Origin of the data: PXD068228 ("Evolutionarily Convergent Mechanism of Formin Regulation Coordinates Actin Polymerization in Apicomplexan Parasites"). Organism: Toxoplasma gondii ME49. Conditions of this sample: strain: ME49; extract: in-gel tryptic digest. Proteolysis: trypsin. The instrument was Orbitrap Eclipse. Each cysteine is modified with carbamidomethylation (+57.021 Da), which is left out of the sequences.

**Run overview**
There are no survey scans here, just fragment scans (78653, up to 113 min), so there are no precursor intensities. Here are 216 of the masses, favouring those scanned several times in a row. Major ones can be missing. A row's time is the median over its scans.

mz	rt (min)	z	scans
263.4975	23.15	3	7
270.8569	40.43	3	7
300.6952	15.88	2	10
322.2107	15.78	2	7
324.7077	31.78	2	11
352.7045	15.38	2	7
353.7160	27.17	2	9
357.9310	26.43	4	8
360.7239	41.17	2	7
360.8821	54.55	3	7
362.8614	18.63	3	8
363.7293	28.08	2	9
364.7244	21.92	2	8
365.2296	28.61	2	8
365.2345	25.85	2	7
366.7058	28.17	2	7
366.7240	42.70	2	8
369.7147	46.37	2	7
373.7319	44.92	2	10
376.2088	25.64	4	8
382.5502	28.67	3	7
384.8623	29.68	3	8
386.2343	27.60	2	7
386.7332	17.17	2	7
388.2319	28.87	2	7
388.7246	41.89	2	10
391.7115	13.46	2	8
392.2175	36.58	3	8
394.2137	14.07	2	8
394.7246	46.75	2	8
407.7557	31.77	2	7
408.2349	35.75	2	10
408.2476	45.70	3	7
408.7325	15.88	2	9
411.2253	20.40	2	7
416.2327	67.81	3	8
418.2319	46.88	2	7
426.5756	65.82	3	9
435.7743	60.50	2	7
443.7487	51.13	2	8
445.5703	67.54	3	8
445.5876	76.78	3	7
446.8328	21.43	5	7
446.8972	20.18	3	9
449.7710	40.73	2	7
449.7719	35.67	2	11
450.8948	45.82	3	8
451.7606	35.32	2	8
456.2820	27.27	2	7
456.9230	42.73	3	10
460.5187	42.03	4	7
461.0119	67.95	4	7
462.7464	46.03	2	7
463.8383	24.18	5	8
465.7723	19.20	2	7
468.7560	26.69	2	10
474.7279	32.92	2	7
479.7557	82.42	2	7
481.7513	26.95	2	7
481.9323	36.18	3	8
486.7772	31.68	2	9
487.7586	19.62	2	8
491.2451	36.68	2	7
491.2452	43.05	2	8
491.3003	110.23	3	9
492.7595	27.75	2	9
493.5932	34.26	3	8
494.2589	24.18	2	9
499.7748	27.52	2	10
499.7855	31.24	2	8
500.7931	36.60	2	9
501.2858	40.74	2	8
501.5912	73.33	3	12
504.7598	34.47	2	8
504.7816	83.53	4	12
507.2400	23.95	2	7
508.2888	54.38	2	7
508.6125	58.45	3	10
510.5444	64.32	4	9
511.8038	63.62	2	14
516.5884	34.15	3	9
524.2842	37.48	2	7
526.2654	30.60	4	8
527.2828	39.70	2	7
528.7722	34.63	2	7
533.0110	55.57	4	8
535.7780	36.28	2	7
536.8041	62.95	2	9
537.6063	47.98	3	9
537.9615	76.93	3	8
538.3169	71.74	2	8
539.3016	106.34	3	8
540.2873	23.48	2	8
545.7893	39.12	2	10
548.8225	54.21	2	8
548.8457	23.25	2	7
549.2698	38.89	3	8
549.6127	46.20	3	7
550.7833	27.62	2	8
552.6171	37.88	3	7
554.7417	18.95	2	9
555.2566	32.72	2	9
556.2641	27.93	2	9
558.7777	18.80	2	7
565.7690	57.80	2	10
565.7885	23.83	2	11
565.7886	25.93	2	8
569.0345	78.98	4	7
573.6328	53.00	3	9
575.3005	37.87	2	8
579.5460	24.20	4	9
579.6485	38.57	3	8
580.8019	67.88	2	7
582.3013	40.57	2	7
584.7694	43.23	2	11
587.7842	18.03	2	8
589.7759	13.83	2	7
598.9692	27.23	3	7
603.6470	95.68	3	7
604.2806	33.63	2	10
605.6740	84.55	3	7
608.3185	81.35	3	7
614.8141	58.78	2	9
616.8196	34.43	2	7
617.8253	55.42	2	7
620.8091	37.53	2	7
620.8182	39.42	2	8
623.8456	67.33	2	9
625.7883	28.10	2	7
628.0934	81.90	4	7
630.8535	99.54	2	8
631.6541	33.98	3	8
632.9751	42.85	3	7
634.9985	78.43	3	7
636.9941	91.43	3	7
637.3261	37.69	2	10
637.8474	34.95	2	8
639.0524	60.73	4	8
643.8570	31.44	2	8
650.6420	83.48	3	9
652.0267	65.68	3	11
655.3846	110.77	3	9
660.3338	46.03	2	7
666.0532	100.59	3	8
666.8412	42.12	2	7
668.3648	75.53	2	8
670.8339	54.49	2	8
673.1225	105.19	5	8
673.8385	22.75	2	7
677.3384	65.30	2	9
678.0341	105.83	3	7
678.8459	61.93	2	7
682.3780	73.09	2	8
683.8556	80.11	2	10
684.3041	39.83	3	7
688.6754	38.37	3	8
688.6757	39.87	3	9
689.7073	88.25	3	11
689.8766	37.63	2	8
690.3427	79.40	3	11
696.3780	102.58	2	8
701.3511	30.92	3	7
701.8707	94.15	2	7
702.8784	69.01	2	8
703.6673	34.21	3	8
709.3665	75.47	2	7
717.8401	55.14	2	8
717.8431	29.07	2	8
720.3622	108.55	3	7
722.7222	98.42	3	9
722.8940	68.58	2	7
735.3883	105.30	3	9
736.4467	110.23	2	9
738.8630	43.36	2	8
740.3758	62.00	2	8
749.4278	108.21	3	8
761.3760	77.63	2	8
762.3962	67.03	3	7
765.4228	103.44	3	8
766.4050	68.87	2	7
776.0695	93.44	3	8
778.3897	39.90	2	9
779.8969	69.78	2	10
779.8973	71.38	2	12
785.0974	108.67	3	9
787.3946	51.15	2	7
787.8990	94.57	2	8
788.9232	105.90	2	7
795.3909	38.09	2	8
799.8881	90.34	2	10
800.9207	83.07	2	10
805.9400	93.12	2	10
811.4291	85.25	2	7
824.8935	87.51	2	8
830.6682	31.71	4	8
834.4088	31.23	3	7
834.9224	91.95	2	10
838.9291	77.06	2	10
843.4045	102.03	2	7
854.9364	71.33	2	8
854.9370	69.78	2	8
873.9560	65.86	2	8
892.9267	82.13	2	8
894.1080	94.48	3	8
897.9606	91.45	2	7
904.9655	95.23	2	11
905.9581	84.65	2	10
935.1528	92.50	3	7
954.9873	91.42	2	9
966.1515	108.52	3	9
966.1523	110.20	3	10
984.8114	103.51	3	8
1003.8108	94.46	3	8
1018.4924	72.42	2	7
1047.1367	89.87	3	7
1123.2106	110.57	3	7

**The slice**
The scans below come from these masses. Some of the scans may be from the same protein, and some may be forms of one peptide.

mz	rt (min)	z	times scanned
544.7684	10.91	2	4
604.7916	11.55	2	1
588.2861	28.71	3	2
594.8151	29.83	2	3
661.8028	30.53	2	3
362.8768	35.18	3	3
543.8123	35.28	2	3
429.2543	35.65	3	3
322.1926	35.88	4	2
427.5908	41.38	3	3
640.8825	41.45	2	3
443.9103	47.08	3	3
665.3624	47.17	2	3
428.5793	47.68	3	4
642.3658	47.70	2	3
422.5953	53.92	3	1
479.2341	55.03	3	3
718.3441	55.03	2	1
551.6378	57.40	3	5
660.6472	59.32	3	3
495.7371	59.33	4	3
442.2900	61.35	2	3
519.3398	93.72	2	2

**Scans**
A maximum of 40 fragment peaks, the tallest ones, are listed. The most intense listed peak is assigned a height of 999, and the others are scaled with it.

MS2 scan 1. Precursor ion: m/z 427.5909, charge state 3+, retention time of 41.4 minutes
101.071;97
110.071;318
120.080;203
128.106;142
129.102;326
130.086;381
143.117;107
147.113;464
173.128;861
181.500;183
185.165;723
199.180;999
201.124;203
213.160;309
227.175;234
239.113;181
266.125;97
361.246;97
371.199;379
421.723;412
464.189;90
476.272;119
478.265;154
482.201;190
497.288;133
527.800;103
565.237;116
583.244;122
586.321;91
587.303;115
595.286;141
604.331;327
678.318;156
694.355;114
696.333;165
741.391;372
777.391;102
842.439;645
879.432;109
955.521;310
Peak identities:
147.113 → y1
361.246 → y3
476.272 → y4
604.331 → y5
741.391 → y6
371.199 → y6(2+)
842.439 → y7
421.723 → y7(2+)
955.521 → y8
478.265 → y8(2+)
527.800 → y9(2+)
227.175 → b2
129.102 → y1-H2O
130.086 → y1-NH3
586.321 → y5-H2O
587.303 → y5-NH3
199.180 → a2
185.165 → internal-IV-CO
213.160 → internal-IV
239.113 → internal-TH
266.125 → internal-HQ
482.201 → internal-THQD
101.071 → imm(Q)
110.071 → imm(H)
Best candidate: LIVLTHQDTIK (confidence 0.99)

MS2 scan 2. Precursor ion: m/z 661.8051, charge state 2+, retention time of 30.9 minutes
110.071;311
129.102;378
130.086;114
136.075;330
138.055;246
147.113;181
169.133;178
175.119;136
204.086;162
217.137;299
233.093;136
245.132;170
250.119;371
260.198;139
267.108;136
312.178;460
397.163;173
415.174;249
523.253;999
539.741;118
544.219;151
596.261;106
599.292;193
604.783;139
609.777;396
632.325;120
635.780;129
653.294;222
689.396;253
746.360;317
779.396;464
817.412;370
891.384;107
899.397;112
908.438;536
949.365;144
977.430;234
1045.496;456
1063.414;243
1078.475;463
Peak identities:
147.113 → y1
260.198 → y2
632.325 → y5
779.396 → y6
908.438 → y7
1045.496 → y8
523.253 → y8(2+)
604.783 → y9(2+)
415.174 → b3
544.219 → b4
949.365 → b7
1063.414 → b8
129.102 → y1-H2O
130.086 → y1-NH3
397.163 → b3-H2O
250.119 → a2
653.294 → precursor-NH3(2+)
267.108 → internal-HE
110.071 → imm(H)
136.075 → imm(Y)
Best candidate: NYHEFEENLK (confidence 0.99)
Likely interfering peptide: IMTCAFTADHR, 2+, precursor 661.80. Ions: y1 175.119, b2 245.132, y2 312.178, y5 599.292, y6 746.360, y8 977.430, y9 1078.475

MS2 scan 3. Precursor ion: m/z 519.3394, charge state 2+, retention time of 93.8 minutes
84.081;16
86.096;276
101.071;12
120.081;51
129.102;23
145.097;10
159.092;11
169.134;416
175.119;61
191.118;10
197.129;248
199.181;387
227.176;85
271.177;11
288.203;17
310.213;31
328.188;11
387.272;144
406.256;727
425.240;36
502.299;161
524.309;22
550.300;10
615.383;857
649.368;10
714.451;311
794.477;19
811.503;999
Peak identities:
175.119 → y1
288.203 → y2
387.272 → y3
502.299 → y4
615.383 → y5
714.451 → y6
811.503 → y7
406.256 → y7(2+)
227.176 → b2
271.177 → y2-NH3
794.477 → y7-NH3
199.181 → a2
169.134 → internal-PV-CO
197.129 → internal-PV
310.213 → internal-IPV
328.188 → internal-VLD
425.240 → internal-PVLD
524.309 → internal-PVLDV
86.096 → imm(L/I)
Best candidate: LIPVLDVLR (confidence 0.99)

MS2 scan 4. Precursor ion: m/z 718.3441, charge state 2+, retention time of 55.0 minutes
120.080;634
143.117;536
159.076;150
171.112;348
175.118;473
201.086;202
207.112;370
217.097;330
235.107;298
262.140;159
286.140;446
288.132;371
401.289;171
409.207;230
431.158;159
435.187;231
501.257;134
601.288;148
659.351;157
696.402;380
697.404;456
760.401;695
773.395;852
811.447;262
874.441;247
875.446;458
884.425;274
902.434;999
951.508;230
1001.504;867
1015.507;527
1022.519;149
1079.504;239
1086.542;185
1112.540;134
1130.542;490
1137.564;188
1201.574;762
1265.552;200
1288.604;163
Peak identities:
262.140 → y2
409.207 → y3
659.351 → y5
773.395 → y7
902.434 → y8
1001.504 → y9
501.257 → y9(2+)
1130.542 → y10
1201.574 → y11
601.288 → y11(2+)
1288.604 → y12
235.107 → b2
435.187 → b4
884.425 → y8-H2O
1112.540 → y10-H2O
217.097 → b2-H2O
288.132 → b3-H2O
207.112 → a2
159.076 → internal-SA
201.086 → internal-AE
120.080 → imm(F)
Best candidate: FSAEVEGGHLFDK (confidence 0.99)
Likely interfering peptide: AVDAGM[+15.9949]NPM[+15.9949]DLLR, 2+, precursor 717.84. Ions: b2 171.112, y1 175.118, b3 286.140, y3 401.289, y6 760.401, y7 874.441

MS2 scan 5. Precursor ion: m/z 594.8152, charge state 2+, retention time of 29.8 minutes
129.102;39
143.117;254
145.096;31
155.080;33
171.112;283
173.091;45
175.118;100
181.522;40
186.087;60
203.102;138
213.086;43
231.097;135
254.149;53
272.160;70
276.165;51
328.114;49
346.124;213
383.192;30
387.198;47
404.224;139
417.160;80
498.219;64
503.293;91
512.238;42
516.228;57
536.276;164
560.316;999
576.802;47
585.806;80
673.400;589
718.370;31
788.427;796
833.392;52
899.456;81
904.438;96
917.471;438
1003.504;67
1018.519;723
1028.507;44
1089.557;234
Peak identities:
175.118 → y1
276.165 → y2
404.224 → y3
503.293 → y4
560.316 → y5
673.400 → y6
788.427 → y7
917.471 → y8
1018.519 → y9
1089.557 → y10
171.112 → b2
272.160 → b3
516.228 → b5
387.198 → y3-NH3
899.456 → y8-H2O
536.276 → y10-H2O(2+)
254.149 → b3-H2O
383.192 → b4-H2O
498.219 → b5-H2O
143.117 → a2
585.806 → precursor-H2O(2+)
145.096 → internal-AT-CO
155.080 → internal-AT-H2O
173.091 → internal-AT
203.102 → internal-TE-CO
213.086 → internal-TE-H2O
231.097 → internal-TE
328.114 → internal-TED-H2O
346.124 → internal-TED
417.160 → internal-ATED
Best candidate: VATEDIGVQTR (confidence 0.99)

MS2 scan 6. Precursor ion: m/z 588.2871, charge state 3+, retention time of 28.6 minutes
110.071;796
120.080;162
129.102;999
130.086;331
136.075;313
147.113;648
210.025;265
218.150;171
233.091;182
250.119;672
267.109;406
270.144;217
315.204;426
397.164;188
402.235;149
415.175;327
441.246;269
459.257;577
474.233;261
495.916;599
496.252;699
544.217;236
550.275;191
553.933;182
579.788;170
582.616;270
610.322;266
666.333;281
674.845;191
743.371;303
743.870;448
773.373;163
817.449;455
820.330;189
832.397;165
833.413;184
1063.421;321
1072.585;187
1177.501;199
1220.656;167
Relative to scan 2, the neutral mass is about 440.24 Da heavier. Shared peaks include that scan's b3, b4, b8 and y1. Moved by the same mass, divided by the ion's charge: scan 2's y8(2+) to 743.371 (y13(2+) here).
Peak identities:
147.113 → y1
218.150 → y2
315.204 → y3
402.235 → y4
459.257 → y5
610.322 → y11(2+)
674.845 → y12(2+)
743.371 → y13(2+)
495.916 → y13(3+)
550.275 → y14(3+)
415.175 → b3
544.217 → b4
820.330 → b6
1063.421 → b8
129.102 → y1-H2O
130.086 → y1-NH3
441.246 → y5-H2O
666.333 → y12-NH3(2+)
397.164 → b3-H2O
250.119 → a2
582.616 → precursor-NH3(3+)
267.109 → internal-HE
110.071 → imm(H)
120.080 → imm(F)
136.075 → imm(Y)
496.252 → y13(3+)+i
743.870 → y13(2+)+i
Best candidate: NYHEFEENLKGSPAK (confidence 0.99)

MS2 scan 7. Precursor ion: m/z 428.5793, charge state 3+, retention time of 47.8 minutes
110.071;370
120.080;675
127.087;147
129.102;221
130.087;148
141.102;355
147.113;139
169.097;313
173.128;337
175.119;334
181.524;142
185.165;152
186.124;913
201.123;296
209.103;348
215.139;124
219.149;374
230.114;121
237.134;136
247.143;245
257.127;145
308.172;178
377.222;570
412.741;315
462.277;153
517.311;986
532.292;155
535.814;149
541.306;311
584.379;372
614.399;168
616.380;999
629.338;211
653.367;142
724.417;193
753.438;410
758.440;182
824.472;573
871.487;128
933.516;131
Peak identities:
175.119 → y1
517.311 → y4
616.380 → y5
753.438 → y6
377.222 → y6(2+)
824.472 → y7
412.741 → y7(2+)
462.277 → y8(2+)
535.814 → y9(2+)
186.124 → a2
173.128 → internal-VT-CO
201.123 → internal-VT
209.103 → internal-AH
219.149 → internal-VF-CO
230.114 → internal-TQ
237.134 → internal-HV
247.143 → internal-VF
308.172 → internal-VAH
110.071 → imm(H)
120.080 → imm(F)
Best candidate: NVFVAHVTQLR (confidence 0.99)

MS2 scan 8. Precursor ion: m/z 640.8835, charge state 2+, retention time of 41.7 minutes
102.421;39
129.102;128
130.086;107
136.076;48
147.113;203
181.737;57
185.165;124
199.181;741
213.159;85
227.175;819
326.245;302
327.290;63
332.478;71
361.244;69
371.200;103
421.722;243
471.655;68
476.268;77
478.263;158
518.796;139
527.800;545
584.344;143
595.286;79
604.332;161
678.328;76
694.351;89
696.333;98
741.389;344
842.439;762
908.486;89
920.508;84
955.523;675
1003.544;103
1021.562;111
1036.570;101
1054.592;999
Same neutral mass as scan 1, in a different charge state and at about the same time. Recurring here: that scan's y5, y6, y6(2+), y7, y7(2+), y8, y8(2+) and y9(2+).
Peak identities:
147.113 → y1
361.244 → y3
476.268 → y4
604.332 → y5
741.389 → y6
371.200 → y6(2+)
842.439 → y7
421.722 → y7(2+)
955.523 → y8
478.263 → y8(2+)
1054.592 → y9
527.800 → y9(2+)
584.344 → y10(2+)
227.175 → b2
326.245 → b3
1021.562 → b9
129.102 → y1-H2O
130.086 → y1-NH3
1036.570 → y9-H2O
518.796 → y9-H2O(2+)
1003.544 → b9-H2O
199.181 → a2
185.165 → internal-IV-CO
213.159 → internal-IV
Best candidate: LIVLTHQDTIK (confidence 0.99)

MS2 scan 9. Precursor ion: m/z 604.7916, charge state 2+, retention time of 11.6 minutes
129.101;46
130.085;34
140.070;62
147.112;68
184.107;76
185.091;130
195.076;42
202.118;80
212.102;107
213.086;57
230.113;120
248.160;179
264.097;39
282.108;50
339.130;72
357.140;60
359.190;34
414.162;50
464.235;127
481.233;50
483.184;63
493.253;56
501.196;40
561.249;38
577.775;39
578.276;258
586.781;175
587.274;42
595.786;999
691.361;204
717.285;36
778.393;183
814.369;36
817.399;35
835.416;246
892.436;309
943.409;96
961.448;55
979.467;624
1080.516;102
Peak identities:
147.112 → y1
248.160 → y2
464.235 → y4
578.276 → y5
691.361 → y6
778.393 → y7
835.416 → y8
892.436 → y9
979.467 → y10
1080.516 → y11
230.113 → b2
129.101 → y1-H2O
130.085 → y1-NH3
359.190 → y3-H2O
561.249 → y5-NH3
817.399 → y8-H2O
961.448 → y10-H2O
481.233 → y10-H2O(2+)
212.102 → b2-H2O
213.086 → b2-NH3
357.140 → b4-NH3
414.162 → b5-NH3
501.196 → b6-NH3
814.369 → b9-H2O
943.409 → b10-H2O
202.118 → a2
595.786 → precursor-H2O(2+)
Best candidate: QTSGGSLNSETK (confidence 0.99)

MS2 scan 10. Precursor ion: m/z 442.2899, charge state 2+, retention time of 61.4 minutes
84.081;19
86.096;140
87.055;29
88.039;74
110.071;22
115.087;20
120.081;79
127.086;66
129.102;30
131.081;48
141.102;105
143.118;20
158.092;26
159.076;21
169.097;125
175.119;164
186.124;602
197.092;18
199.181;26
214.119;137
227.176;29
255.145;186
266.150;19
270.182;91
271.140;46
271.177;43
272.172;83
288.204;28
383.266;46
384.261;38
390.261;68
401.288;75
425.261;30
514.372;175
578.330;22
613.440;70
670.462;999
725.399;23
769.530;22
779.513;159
Peak identities:
175.119 → y1
288.204 → y2
401.288 → y3
514.372 → y4
613.440 → y5
670.462 → y6
769.530 → y7
214.119 → b2
271.140 → b3
158.092 → y1-NH3
271.177 → y2-NH3
384.261 → y3-NH3
197.092 → b2-NH3
87.055 → a1
186.124 → a2
199.181 → internal-IL-CO
227.176 → internal-IL
270.182 → internal-GVI
383.266 → internal-GVIL
86.096 → imm(L/I)
Best candidate: NVGVILLR (confidence 0.99)

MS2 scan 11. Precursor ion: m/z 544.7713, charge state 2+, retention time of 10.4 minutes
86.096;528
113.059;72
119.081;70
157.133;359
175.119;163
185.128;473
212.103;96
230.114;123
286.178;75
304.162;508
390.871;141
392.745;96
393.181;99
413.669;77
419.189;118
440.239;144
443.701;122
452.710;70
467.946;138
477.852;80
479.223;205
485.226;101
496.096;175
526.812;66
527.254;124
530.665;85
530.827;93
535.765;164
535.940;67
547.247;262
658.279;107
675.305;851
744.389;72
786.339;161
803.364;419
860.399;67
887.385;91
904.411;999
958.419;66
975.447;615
Peak identities:
175.119 → y1
304.162 → y2
419.189 → y3
547.247 → y4
675.305 → y5
803.364 → y6
904.411 → y7
452.710 → y7(2+)
975.447 → y8
185.128 → b2
286.178 → b3
658.279 → y5-NH3
786.339 → y6-NH3
393.181 → y6-H2O(2+)
887.385 → y7-NH3
443.701 → y7-H2O(2+)
958.419 → y8-NH3
479.223 → y8-H2O(2+)
157.133 → a2
535.765 → precursor-H2O(2+)
212.103 → internal-TQ-H2O
230.114 → internal-TQ
86.096 → imm(L/I)
Best candidate: IATQQQDER (confidence 0.99)

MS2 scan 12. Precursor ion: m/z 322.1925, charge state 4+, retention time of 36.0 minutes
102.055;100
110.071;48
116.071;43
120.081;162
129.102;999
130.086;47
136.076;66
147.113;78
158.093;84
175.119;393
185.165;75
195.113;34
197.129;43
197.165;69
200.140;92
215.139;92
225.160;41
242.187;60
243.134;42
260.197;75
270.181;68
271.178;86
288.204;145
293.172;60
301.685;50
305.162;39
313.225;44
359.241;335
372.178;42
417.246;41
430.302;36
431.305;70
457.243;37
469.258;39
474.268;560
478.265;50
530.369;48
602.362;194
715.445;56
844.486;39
Peak identities:
175.119 → y1
288.204 → y2
359.241 → y3
474.268 → y4
602.362 → y5
301.685 → y5(2+)
715.445 → y6
844.486 → y7
200.140 → b2
313.225 → b3
158.093 → y1-NH3
271.178 → y2-NH3
457.243 → y4-NH3
293.172 → y5-NH3(2+)
478.265 → y8-H2O(2+)
215.139 → internal-IE-CO
242.187 → internal-KI
243.134 → internal-IE
372.178 → internal-IEE
102.055 → imm(E)
Best candidate: AKIEELKDALR (confidence 0.98)

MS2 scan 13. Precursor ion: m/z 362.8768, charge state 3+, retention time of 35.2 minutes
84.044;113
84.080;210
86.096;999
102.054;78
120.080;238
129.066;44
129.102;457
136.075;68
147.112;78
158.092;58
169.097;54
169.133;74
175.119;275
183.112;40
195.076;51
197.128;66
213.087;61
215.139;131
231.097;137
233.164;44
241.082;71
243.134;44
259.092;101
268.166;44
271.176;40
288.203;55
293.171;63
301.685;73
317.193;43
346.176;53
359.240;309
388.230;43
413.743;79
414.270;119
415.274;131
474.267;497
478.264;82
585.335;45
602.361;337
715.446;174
Compared with scan 12, this peptide measures about 199.13 Da lighter. Recurring here: that scan's y1, y2, y3, y4, y5, y5(2+) and y6.
Peak identities:
175.119 → y1
288.203 → y2
359.240 → y3
474.267 → y4
602.361 → y5
301.685 → y5(2+)
715.446 → y6
243.134 → b2
158.092 → y1-NH3
271.176 → y2-NH3
585.335 → y5-NH3
293.171 → y5-NH3(2+)
413.743 → y7-H2O(2+)
478.264 → y8-H2O(2+)
215.139 → a2
231.097 → internal-EE-CO
241.082 → internal-EE-H2O
259.092 → internal-EE
84.044 → imm(E-H2O)
84.080 → imm(K-NH3)
86.096 → imm(L/I)
102.054 → imm(E)
Best candidate: IEELKDALR (confidence 0.99)

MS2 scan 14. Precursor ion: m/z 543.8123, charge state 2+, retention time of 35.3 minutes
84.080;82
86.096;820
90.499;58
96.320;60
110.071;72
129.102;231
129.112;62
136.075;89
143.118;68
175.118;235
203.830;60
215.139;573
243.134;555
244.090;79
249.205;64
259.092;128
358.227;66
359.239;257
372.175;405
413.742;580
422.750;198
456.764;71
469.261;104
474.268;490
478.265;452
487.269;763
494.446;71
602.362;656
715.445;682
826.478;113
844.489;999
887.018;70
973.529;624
Same neutral mass as scan 13, in a different charge state and at about the same time. Shared peaks include scan 13's b2, y1, y3, y4, y5 and y6.
Peak identities:
175.118 → y1
359.239 → y3
474.268 → y4
602.362 → y5
715.445 → y6
358.227 → y6(2+)
844.489 → y7
422.750 → y7(2+)
973.529 → y8
487.269 → y8(2+)
243.134 → b2
372.175 → b3
826.478 → y7-H2O
413.742 → y7-H2O(2+)
478.265 → y8-H2O(2+)
215.139 → a2
259.092 → internal-EE
84.080 → imm(K-NH3)
86.096 → imm(L/I)
129.112 → imm(R)
Best candidate: IEELKDALR (confidence 0.99)

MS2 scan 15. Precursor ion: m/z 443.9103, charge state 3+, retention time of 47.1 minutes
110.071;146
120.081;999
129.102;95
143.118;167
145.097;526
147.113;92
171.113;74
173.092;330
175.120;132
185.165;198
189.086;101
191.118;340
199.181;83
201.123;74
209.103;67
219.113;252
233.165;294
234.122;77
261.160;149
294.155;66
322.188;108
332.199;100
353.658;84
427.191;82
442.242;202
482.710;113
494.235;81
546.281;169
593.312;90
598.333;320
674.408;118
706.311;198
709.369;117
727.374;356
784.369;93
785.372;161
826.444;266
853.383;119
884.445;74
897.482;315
Peak identities:
147.113 → y1
442.242 → y4
598.333 → y6
727.374 → y7
826.444 → y8
897.482 → y9
173.092 → b2
129.102 → y1-H2O
709.369 → y7-H2O
145.097 → a2
143.118 → internal-AV-CO
171.113 → internal-AV
191.118 → internal-FA-CO
209.103 → internal-HA
219.113 → internal-FA
233.165 → internal-LF-CO
261.160 → internal-LF
294.155 → internal-GVH
332.199 → internal-ALF
110.071 → imm(H)
120.081 → imm(F)
Best candidate: TALFAVEGVHASK (confidence 0.99)

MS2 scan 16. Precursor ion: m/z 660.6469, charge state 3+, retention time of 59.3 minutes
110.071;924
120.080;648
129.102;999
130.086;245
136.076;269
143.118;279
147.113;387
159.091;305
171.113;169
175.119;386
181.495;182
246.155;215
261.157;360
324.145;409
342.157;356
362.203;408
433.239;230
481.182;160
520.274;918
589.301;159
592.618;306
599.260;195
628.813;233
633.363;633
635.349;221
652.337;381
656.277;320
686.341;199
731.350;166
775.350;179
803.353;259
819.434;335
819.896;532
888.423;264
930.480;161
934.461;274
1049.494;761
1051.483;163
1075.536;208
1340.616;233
Peak identities:
147.113 → y1
261.157 → y3
362.203 → y4
433.239 → y5
520.274 → y6
633.363 → y7
819.434 → y8
934.461 → y9
1049.494 → y10
589.301 → y11(2+)
819.896 → y15(2+)
888.423 → y16(2+)
592.618 → y16(3+)
342.157 → b3
656.277 → b6
803.353 → b7
129.102 → y1-H2O
130.086 → y1-NH3
324.145 → b3-H2O
775.350 → a7
110.071 → imm(H)
120.080 → imm(F)
159.091 → imm(W)
Best candidate: GFHGEQFKDDWLSATGGK (confidence 0.99)

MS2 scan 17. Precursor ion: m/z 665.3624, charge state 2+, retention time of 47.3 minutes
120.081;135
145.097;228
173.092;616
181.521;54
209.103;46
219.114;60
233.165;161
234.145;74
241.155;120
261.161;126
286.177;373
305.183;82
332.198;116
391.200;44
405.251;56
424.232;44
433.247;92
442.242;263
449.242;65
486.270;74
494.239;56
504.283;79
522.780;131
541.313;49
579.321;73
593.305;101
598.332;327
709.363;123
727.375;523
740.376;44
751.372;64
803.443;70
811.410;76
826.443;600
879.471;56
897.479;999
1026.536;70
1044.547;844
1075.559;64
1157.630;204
The same neutral mass as scan 15, in a different charge state and at about the same time. The peaks in common include scan 15's b2, y4, y6, y7, y8 and y9.
Peak identities:
234.145 → y2
305.183 → y3
442.242 → y4
541.313 → y5
598.332 → y6
727.375 → y7
826.443 → y8
897.479 → y9
449.242 → y9(2+)
1044.547 → y10
522.780 → y10(2+)
1157.630 → y11
579.321 → y11(2+)
173.092 → b2
286.177 → b3
433.247 → b4
504.283 → b5
424.232 → y4-H2O
709.363 → y7-H2O
879.471 → y9-H2O
1026.536 → y10-H2O
486.270 → b5-H2O
145.097 → a2
405.251 → a4
209.103 → internal-HA
219.114 → internal-FA
233.165 → internal-LF-CO
261.161 → internal-LF
332.198 → internal-ALF
120.081 → imm(F)
Best candidate: TALFAVEGVHASK (confidence 0.99)

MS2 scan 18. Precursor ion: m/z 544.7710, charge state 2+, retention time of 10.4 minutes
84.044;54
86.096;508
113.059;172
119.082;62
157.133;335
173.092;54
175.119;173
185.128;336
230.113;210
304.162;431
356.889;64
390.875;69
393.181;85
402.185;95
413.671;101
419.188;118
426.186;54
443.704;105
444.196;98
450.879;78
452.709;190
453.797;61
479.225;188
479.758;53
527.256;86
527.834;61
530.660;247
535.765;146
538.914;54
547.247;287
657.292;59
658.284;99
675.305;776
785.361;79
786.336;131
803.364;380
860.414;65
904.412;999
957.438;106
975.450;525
Same precursor as scan 11 and at about the same time. The peaks in common include that scan's y2, y3, y4, y5, y6, y7, y7(2+) and y8.
Peak identities:
175.119 → y1
304.162 → y2
419.188 → y3
547.247 → y4
675.305 → y5
803.364 → y6
402.185 → y6(2+)
904.412 → y7
452.709 → y7(2+)
975.450 → y8
185.128 → b2
657.292 → y5-H2O
658.284 → y5-NH3
786.336 → y6-NH3
393.181 → y6-H2O(2+)
443.704 → y7-H2O(2+)
444.196 → y7-NH3(2+)
957.438 → y8-H2O
479.225 → y8-H2O(2+)
157.133 → a2
535.765 → precursor-H2O(2+)
173.092 → internal-AT
230.113 → internal-TQ
84.044 → imm(E-H2O)
86.096 → imm(L/I)
Best candidate: IATQQQDER (confidence 0.99)

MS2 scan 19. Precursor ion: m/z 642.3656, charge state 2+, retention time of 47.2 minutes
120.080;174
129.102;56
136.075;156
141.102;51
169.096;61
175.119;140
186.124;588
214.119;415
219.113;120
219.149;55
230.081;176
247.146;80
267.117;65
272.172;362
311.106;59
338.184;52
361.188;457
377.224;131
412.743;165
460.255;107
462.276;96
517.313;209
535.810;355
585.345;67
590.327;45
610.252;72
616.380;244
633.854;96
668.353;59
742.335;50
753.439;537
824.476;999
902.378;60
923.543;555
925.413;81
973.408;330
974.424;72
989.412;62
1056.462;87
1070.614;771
Same neutral mass as scan 7, at another charge. Shared peaks include scan 7's y4, y5, y6, y6(2+), y7, y7(2+), y8(2+) and y9(2+).
Peak identities:
175.119 → y1
517.313 → y4
616.380 → y5
753.439 → y6
377.224 → y6(2+)
824.476 → y7
412.743 → y7(2+)
923.543 → y8
462.276 → y8(2+)
1070.614 → y9
535.810 → y9(2+)
585.345 → y10(2+)
214.119 → b2
361.188 → b3
460.255 → b4
668.353 → b6
186.124 → a2
633.854 → precursor-NH3(2+)
219.149 → internal-VF-CO
247.146 → internal-VF
338.184 → internal-HVT
120.080 → imm(F)
Best candidate: NVFVAHVTQLR (confidence 0.99)

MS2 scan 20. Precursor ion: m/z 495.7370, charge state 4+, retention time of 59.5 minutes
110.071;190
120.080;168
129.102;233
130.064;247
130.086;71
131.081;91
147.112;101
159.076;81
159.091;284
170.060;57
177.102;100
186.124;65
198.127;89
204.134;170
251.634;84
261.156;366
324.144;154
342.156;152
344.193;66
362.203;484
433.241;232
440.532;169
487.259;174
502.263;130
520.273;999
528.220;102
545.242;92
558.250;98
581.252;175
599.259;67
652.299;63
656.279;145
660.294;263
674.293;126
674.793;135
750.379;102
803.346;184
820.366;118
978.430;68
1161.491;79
Same neutral mass as scan 16, at another charge and at about the same time. Recurring here: scan 16's b3, b6, b7, y1, y3, y4, y5 and y6.
Peak identities:
147.112 → y1
204.134 → y2
261.156 → y3
131.081 → y3(2+)
362.203 → y4
433.241 → y5
520.273 → y6
342.156 → b3
528.220 → b5
656.279 → b6
803.346 → b7
1161.491 → b10
581.252 → b10(2+)
674.293 → b11(2+)
129.102 → y1-H2O
130.086 → y1-NH3
186.124 → y2-H2O
344.193 → y4-H2O
502.263 → y6-H2O
251.634 → y6-H2O(2+)
324.144 → b3-H2O
177.102 → a2
159.076 → internal-SA
110.071 → imm(H)
120.080 → imm(F)
159.091 → imm(W)
674.793 → b11(2+)+i
Best candidate: GFHGEQFKDDWLSATGGK (confidence 0.99)

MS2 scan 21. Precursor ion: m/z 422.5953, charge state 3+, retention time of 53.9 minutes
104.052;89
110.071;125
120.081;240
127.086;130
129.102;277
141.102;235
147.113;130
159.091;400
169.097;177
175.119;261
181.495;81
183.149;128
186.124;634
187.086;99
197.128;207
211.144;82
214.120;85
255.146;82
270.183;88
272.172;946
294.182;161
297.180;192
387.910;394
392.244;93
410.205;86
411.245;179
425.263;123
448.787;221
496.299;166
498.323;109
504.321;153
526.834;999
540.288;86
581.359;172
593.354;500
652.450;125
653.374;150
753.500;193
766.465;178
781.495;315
Peak identities:
175.119 → y1
272.172 → y2
392.244 → y6(2+)
448.787 → y7(2+)
498.323 → y8(2+)
526.834 → y9(2+)
214.120 → b2
255.146 → y2-NH3
540.288 → y4-NH3
653.374 → y5-NH3
766.465 → y6-NH3
186.124 → a2
270.183 → internal-GVI
Best candidate: NVGVILLREPR (confidence 0.99)

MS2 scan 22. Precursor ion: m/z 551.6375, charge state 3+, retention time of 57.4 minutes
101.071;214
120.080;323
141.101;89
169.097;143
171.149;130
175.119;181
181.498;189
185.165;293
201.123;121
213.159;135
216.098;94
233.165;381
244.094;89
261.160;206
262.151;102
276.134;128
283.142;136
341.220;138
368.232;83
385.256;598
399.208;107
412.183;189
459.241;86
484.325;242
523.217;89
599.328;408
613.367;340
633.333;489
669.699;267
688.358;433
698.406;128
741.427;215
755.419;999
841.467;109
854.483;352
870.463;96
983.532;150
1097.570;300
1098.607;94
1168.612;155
Peak identities:
175.119 → y1
385.256 → y3
484.325 → y4
613.367 → y5
741.427 → y6
870.463 → y7
213.159 → b2
341.220 → b3
368.232 → y3-NH3
185.165 → a2
101.071 → imm(Q)
Best candidate: LVQSQLNEQEVPLR (confidence 0.99)
Likely interfering peptide: LFQPANEVGVSLHSR, 3+, precursor 551.96. Ions: b2 261.160, y2 262.151, y3 399.208, y5 599.328, y7 755.419, y8 854.483, y9 983.532, y10 1097.570, y11 1168.612

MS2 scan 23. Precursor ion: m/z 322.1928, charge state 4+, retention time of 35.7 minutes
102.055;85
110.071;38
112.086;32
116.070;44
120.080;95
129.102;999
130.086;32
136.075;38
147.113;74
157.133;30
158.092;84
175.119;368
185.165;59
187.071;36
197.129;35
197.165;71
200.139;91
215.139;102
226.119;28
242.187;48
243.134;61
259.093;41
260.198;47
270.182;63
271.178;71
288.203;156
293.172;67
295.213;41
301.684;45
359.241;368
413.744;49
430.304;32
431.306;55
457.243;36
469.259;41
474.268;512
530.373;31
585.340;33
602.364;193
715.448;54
The same precursor as scan 12 and at about the same time. The peaks in common include that scan's b2, y1, y2, y3, y4, y5, y5(2+) and y6.
Peak identities:
175.119 → y1
288.203 → y2
359.241 → y3
474.268 → y4
602.364 → y5
301.684 → y5(2+)
715.448 → y6
200.139 → b2
158.092 → y1-NH3
271.178 → y2-NH3
457.243 → y4-NH3
585.340 → y5-NH3
293.172 → y5-NH3(2+)
413.744 → y7-H2O(2+)
295.213 → b3-H2O
187.071 → internal-DA
215.139 → internal-IE-CO
242.187 → internal-KI
243.134 → internal-IE
259.093 → internal-EE
102.055 → imm(E)
112.086 → imm(R-NH3)
Best candidate: AKIEELKDALR (confidence 0.99)

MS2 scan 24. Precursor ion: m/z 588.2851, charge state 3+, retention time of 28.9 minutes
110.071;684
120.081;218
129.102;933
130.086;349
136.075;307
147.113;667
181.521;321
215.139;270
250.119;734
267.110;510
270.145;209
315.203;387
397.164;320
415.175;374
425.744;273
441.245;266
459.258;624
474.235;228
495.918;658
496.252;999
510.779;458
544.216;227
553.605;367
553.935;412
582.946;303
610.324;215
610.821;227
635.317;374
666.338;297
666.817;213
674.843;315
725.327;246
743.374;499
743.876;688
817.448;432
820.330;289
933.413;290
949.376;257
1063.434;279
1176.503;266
Same precursor as scan 6 and at about the same time. Shared peaks include scan 6's b6, y1, y3, y5, y11(2+), y12(2+), y13(2+) and y13(3+).
Peak identities:
147.113 → y1
315.203 → y3
459.258 → y5
610.324 → y11(2+)
674.843 → y12(2+)
743.374 → y13(2+)
495.918 → y13(3+)
415.175 → b3
544.216 → b4
820.330 → b6
949.376 → b7
1176.503 → b9
129.102 → y1-H2O
130.086 → y1-NH3
441.245 → y5-H2O
666.338 → y12-NH3(2+)
397.164 → b3-H2O
250.119 → a2
267.110 → internal-HE
110.071 → imm(H)
120.081 → imm(F)
136.075 → imm(Y)
496.252 → y13(3+)+i
610.821 → y11(2+)+i
743.876 → y13(2+)+i
Best candidate: NYHEFEENLKGSPAK (confidence 0.99)

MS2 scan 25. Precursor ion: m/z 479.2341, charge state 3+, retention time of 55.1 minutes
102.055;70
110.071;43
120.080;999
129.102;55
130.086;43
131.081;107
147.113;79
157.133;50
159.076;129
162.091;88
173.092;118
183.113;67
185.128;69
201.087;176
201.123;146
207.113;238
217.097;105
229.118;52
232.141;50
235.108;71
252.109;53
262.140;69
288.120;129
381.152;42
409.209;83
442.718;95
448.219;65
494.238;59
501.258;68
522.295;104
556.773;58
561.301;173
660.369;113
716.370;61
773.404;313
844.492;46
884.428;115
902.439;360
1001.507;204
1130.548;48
Same neutral mass as scan 4, in a different charge state and at about the same time. Recurring here: scan 4's b2, y2, y3, y8, y9, y9(2+) and y10.
Peak identities:
147.113 → y1
262.140 → y2
409.209 → y3
522.295 → y4
716.370 → y6
902.439 → y8
1001.507 → y9
501.258 → y9(2+)
1130.548 → y10
235.108 → b2
129.102 → y1-H2O
130.086 → y1-NH3
884.428 → y8-H2O
442.718 → y8-H2O(2+)
556.773 → y10-H2O(2+)
217.097 → b2-H2O
207.113 → a2
131.081 → internal-SA-CO
159.076 → internal-SA
173.092 → internal-AE-CO
201.087 → internal-AE
201.123 → internal-EV-CO
229.118 → internal-EV
252.109 → internal-GGH
288.120 → internal-SAE
381.152 → internal-EGGH
102.055 → imm(E)
110.071 → imm(H)
120.080 → imm(F)
Best candidate: FSAEVEGGHLFDK (confidence 0.99)

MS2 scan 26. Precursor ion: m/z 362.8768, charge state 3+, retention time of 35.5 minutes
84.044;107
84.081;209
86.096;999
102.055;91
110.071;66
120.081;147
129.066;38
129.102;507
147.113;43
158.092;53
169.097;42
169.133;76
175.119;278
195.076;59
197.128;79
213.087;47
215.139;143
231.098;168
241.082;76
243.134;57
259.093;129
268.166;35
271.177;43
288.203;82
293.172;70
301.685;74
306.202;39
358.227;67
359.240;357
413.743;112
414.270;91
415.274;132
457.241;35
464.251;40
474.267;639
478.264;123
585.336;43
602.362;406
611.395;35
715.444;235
The same precursor as scan 13 and at about the same time. The peaks in common include that scan's b2, y1, y2, y3, y4, y5, y5(2+) and y6.
Peak identities:
175.119 → y1
288.203 → y2
359.240 → y3
474.267 → y4
602.362 → y5
301.685 → y5(2+)
715.444 → y6
358.227 → y6(2+)
243.134 → b2
158.092 → y1-NH3
271.177 → y2-NH3
457.241 → y4-NH3
585.336 → y5-NH3
293.172 → y5-NH3(2+)
413.743 → y7-H2O(2+)
478.264 → y8-H2O(2+)
215.139 → a2
231.098 → internal-EE-CO
241.082 → internal-EE-H2O
259.093 → internal-EE
84.044 → imm(E-H2O)
84.081 → imm(K-NH3)
86.096 → imm(L/I)
102.055 → imm(E)
Best candidate: IEELKDALR (confidence 0.99)

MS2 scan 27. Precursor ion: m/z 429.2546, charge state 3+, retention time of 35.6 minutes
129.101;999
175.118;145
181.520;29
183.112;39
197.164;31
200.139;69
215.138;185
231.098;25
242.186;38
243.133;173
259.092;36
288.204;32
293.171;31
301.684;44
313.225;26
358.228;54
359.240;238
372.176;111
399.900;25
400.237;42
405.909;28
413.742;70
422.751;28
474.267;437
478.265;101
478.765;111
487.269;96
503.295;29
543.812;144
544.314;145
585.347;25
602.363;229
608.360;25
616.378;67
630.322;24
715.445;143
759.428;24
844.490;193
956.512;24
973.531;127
Same neutral mass as scan 23, in a different charge state and at about the same time. The peaks in common include that scan's b2, y1, y2, y3, y4, y5, y5(2+) and y6.
Peak identities:
175.118 → y1
288.204 → y2
359.240 → y3
474.267 → y4
602.363 → y5
301.684 → y5(2+)
715.445 → y6
358.228 → y6(2+)
844.490 → y7
422.751 → y7(2+)
973.531 → y8
487.269 → y8(2+)
543.812 → y9(2+)
200.139 → b2
313.225 → b3
293.171 → y5-NH3(2+)
413.742 → y7-H2O(2+)
956.512 → y8-NH3
478.265 → y8-H2O(2+)
183.112 → b2-NH3
215.138 → internal-IE-CO
231.098 → internal-EE-CO
242.186 → internal-KI
243.133 → internal-IE
259.092 → internal-EE
372.176 → internal-IEE
478.765 → y8-H2O(2+)+i
544.314 → y9(2+)+i
Best candidate: AKIEELKDALR (confidence 0.99)

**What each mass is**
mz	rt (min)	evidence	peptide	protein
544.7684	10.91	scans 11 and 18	IATQQQDER	Uncharacterized protein (S8EZ69)
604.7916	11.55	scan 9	QTSGGSLNSETK	Uncharacterized protein (S8EZ69)
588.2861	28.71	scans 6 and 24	NYHEFEENLKGSPAK	Uncharacterized protein (S8EZ69)
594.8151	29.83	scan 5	VATEDIGVQTR	Uncharacterized protein (S8EZ69)
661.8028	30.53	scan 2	NYHEFEENLK	Uncharacterized protein (S8EZ69)
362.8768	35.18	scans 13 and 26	IEELKDALR	Uncharacterized protein (S8EZ69)
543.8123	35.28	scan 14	IEELKDALR	Uncharacterized protein (S8EZ69)
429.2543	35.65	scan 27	AKIEELKDALR	Uncharacterized protein (S8EZ69)
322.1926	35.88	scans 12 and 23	AKIEELKDALR	Uncharacterized protein (S8EZ69)
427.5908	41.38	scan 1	LIVLTHQDTIK	Uncharacterized protein (S8EZ69)
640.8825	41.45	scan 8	LIVLTHQDTIK	Uncharacterized protein (S8EZ69)
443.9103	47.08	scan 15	TALFAVEGVHASK	Uncharacterized protein (S8EZ69)
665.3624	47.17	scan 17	TALFAVEGVHASK	Uncharacterized protein (S8EZ69)
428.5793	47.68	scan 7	NVFVAHVTQLR	Uncharacterized protein (S8EZ69)
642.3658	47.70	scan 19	NVFVAHVTQLR	Uncharacterized protein (S8EZ69)
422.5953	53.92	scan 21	NVGVILLREPR	Uncharacterized protein (S8EZ69)
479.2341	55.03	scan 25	FSAEVEGGHLFDK	Uncharacterized protein (S8EZ69)
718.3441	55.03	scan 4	FSAEVEGGHLFDK	Uncharacterized protein (S8EZ69)
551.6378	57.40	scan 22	LVQSQLNEQEVPLR	Uncharacterized protein (S8EZ69)
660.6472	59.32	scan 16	GFHGEQFKDDWLSATGGK	Uncharacterized protein (S8EZ69)
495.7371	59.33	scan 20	GFHGEQFKDDWLSATGGK	Uncharacterized protein (S8EZ69)
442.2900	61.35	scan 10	NVGVILLR	Uncharacterized protein (S8EZ69)
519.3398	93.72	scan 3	LIPVLDVLR	Uncharacterized protein (S8EZ69)

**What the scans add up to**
- Scans 1, 2, 3, 4, 5, 6, 7, 8, 9, 10, 11, 12, 13, 14, 15, 16, 17, 18, 19, 20, 21, 22, 23, 24, 25, 26 and 27: 16 peptides of Uncharacterized protein (TGME49_266080, S8EZ69). These scans cover residues 363-375, 451-465, 486-496, 502-510, 530-555, 562-583, 611-630 and 685-726 of its 728 residues.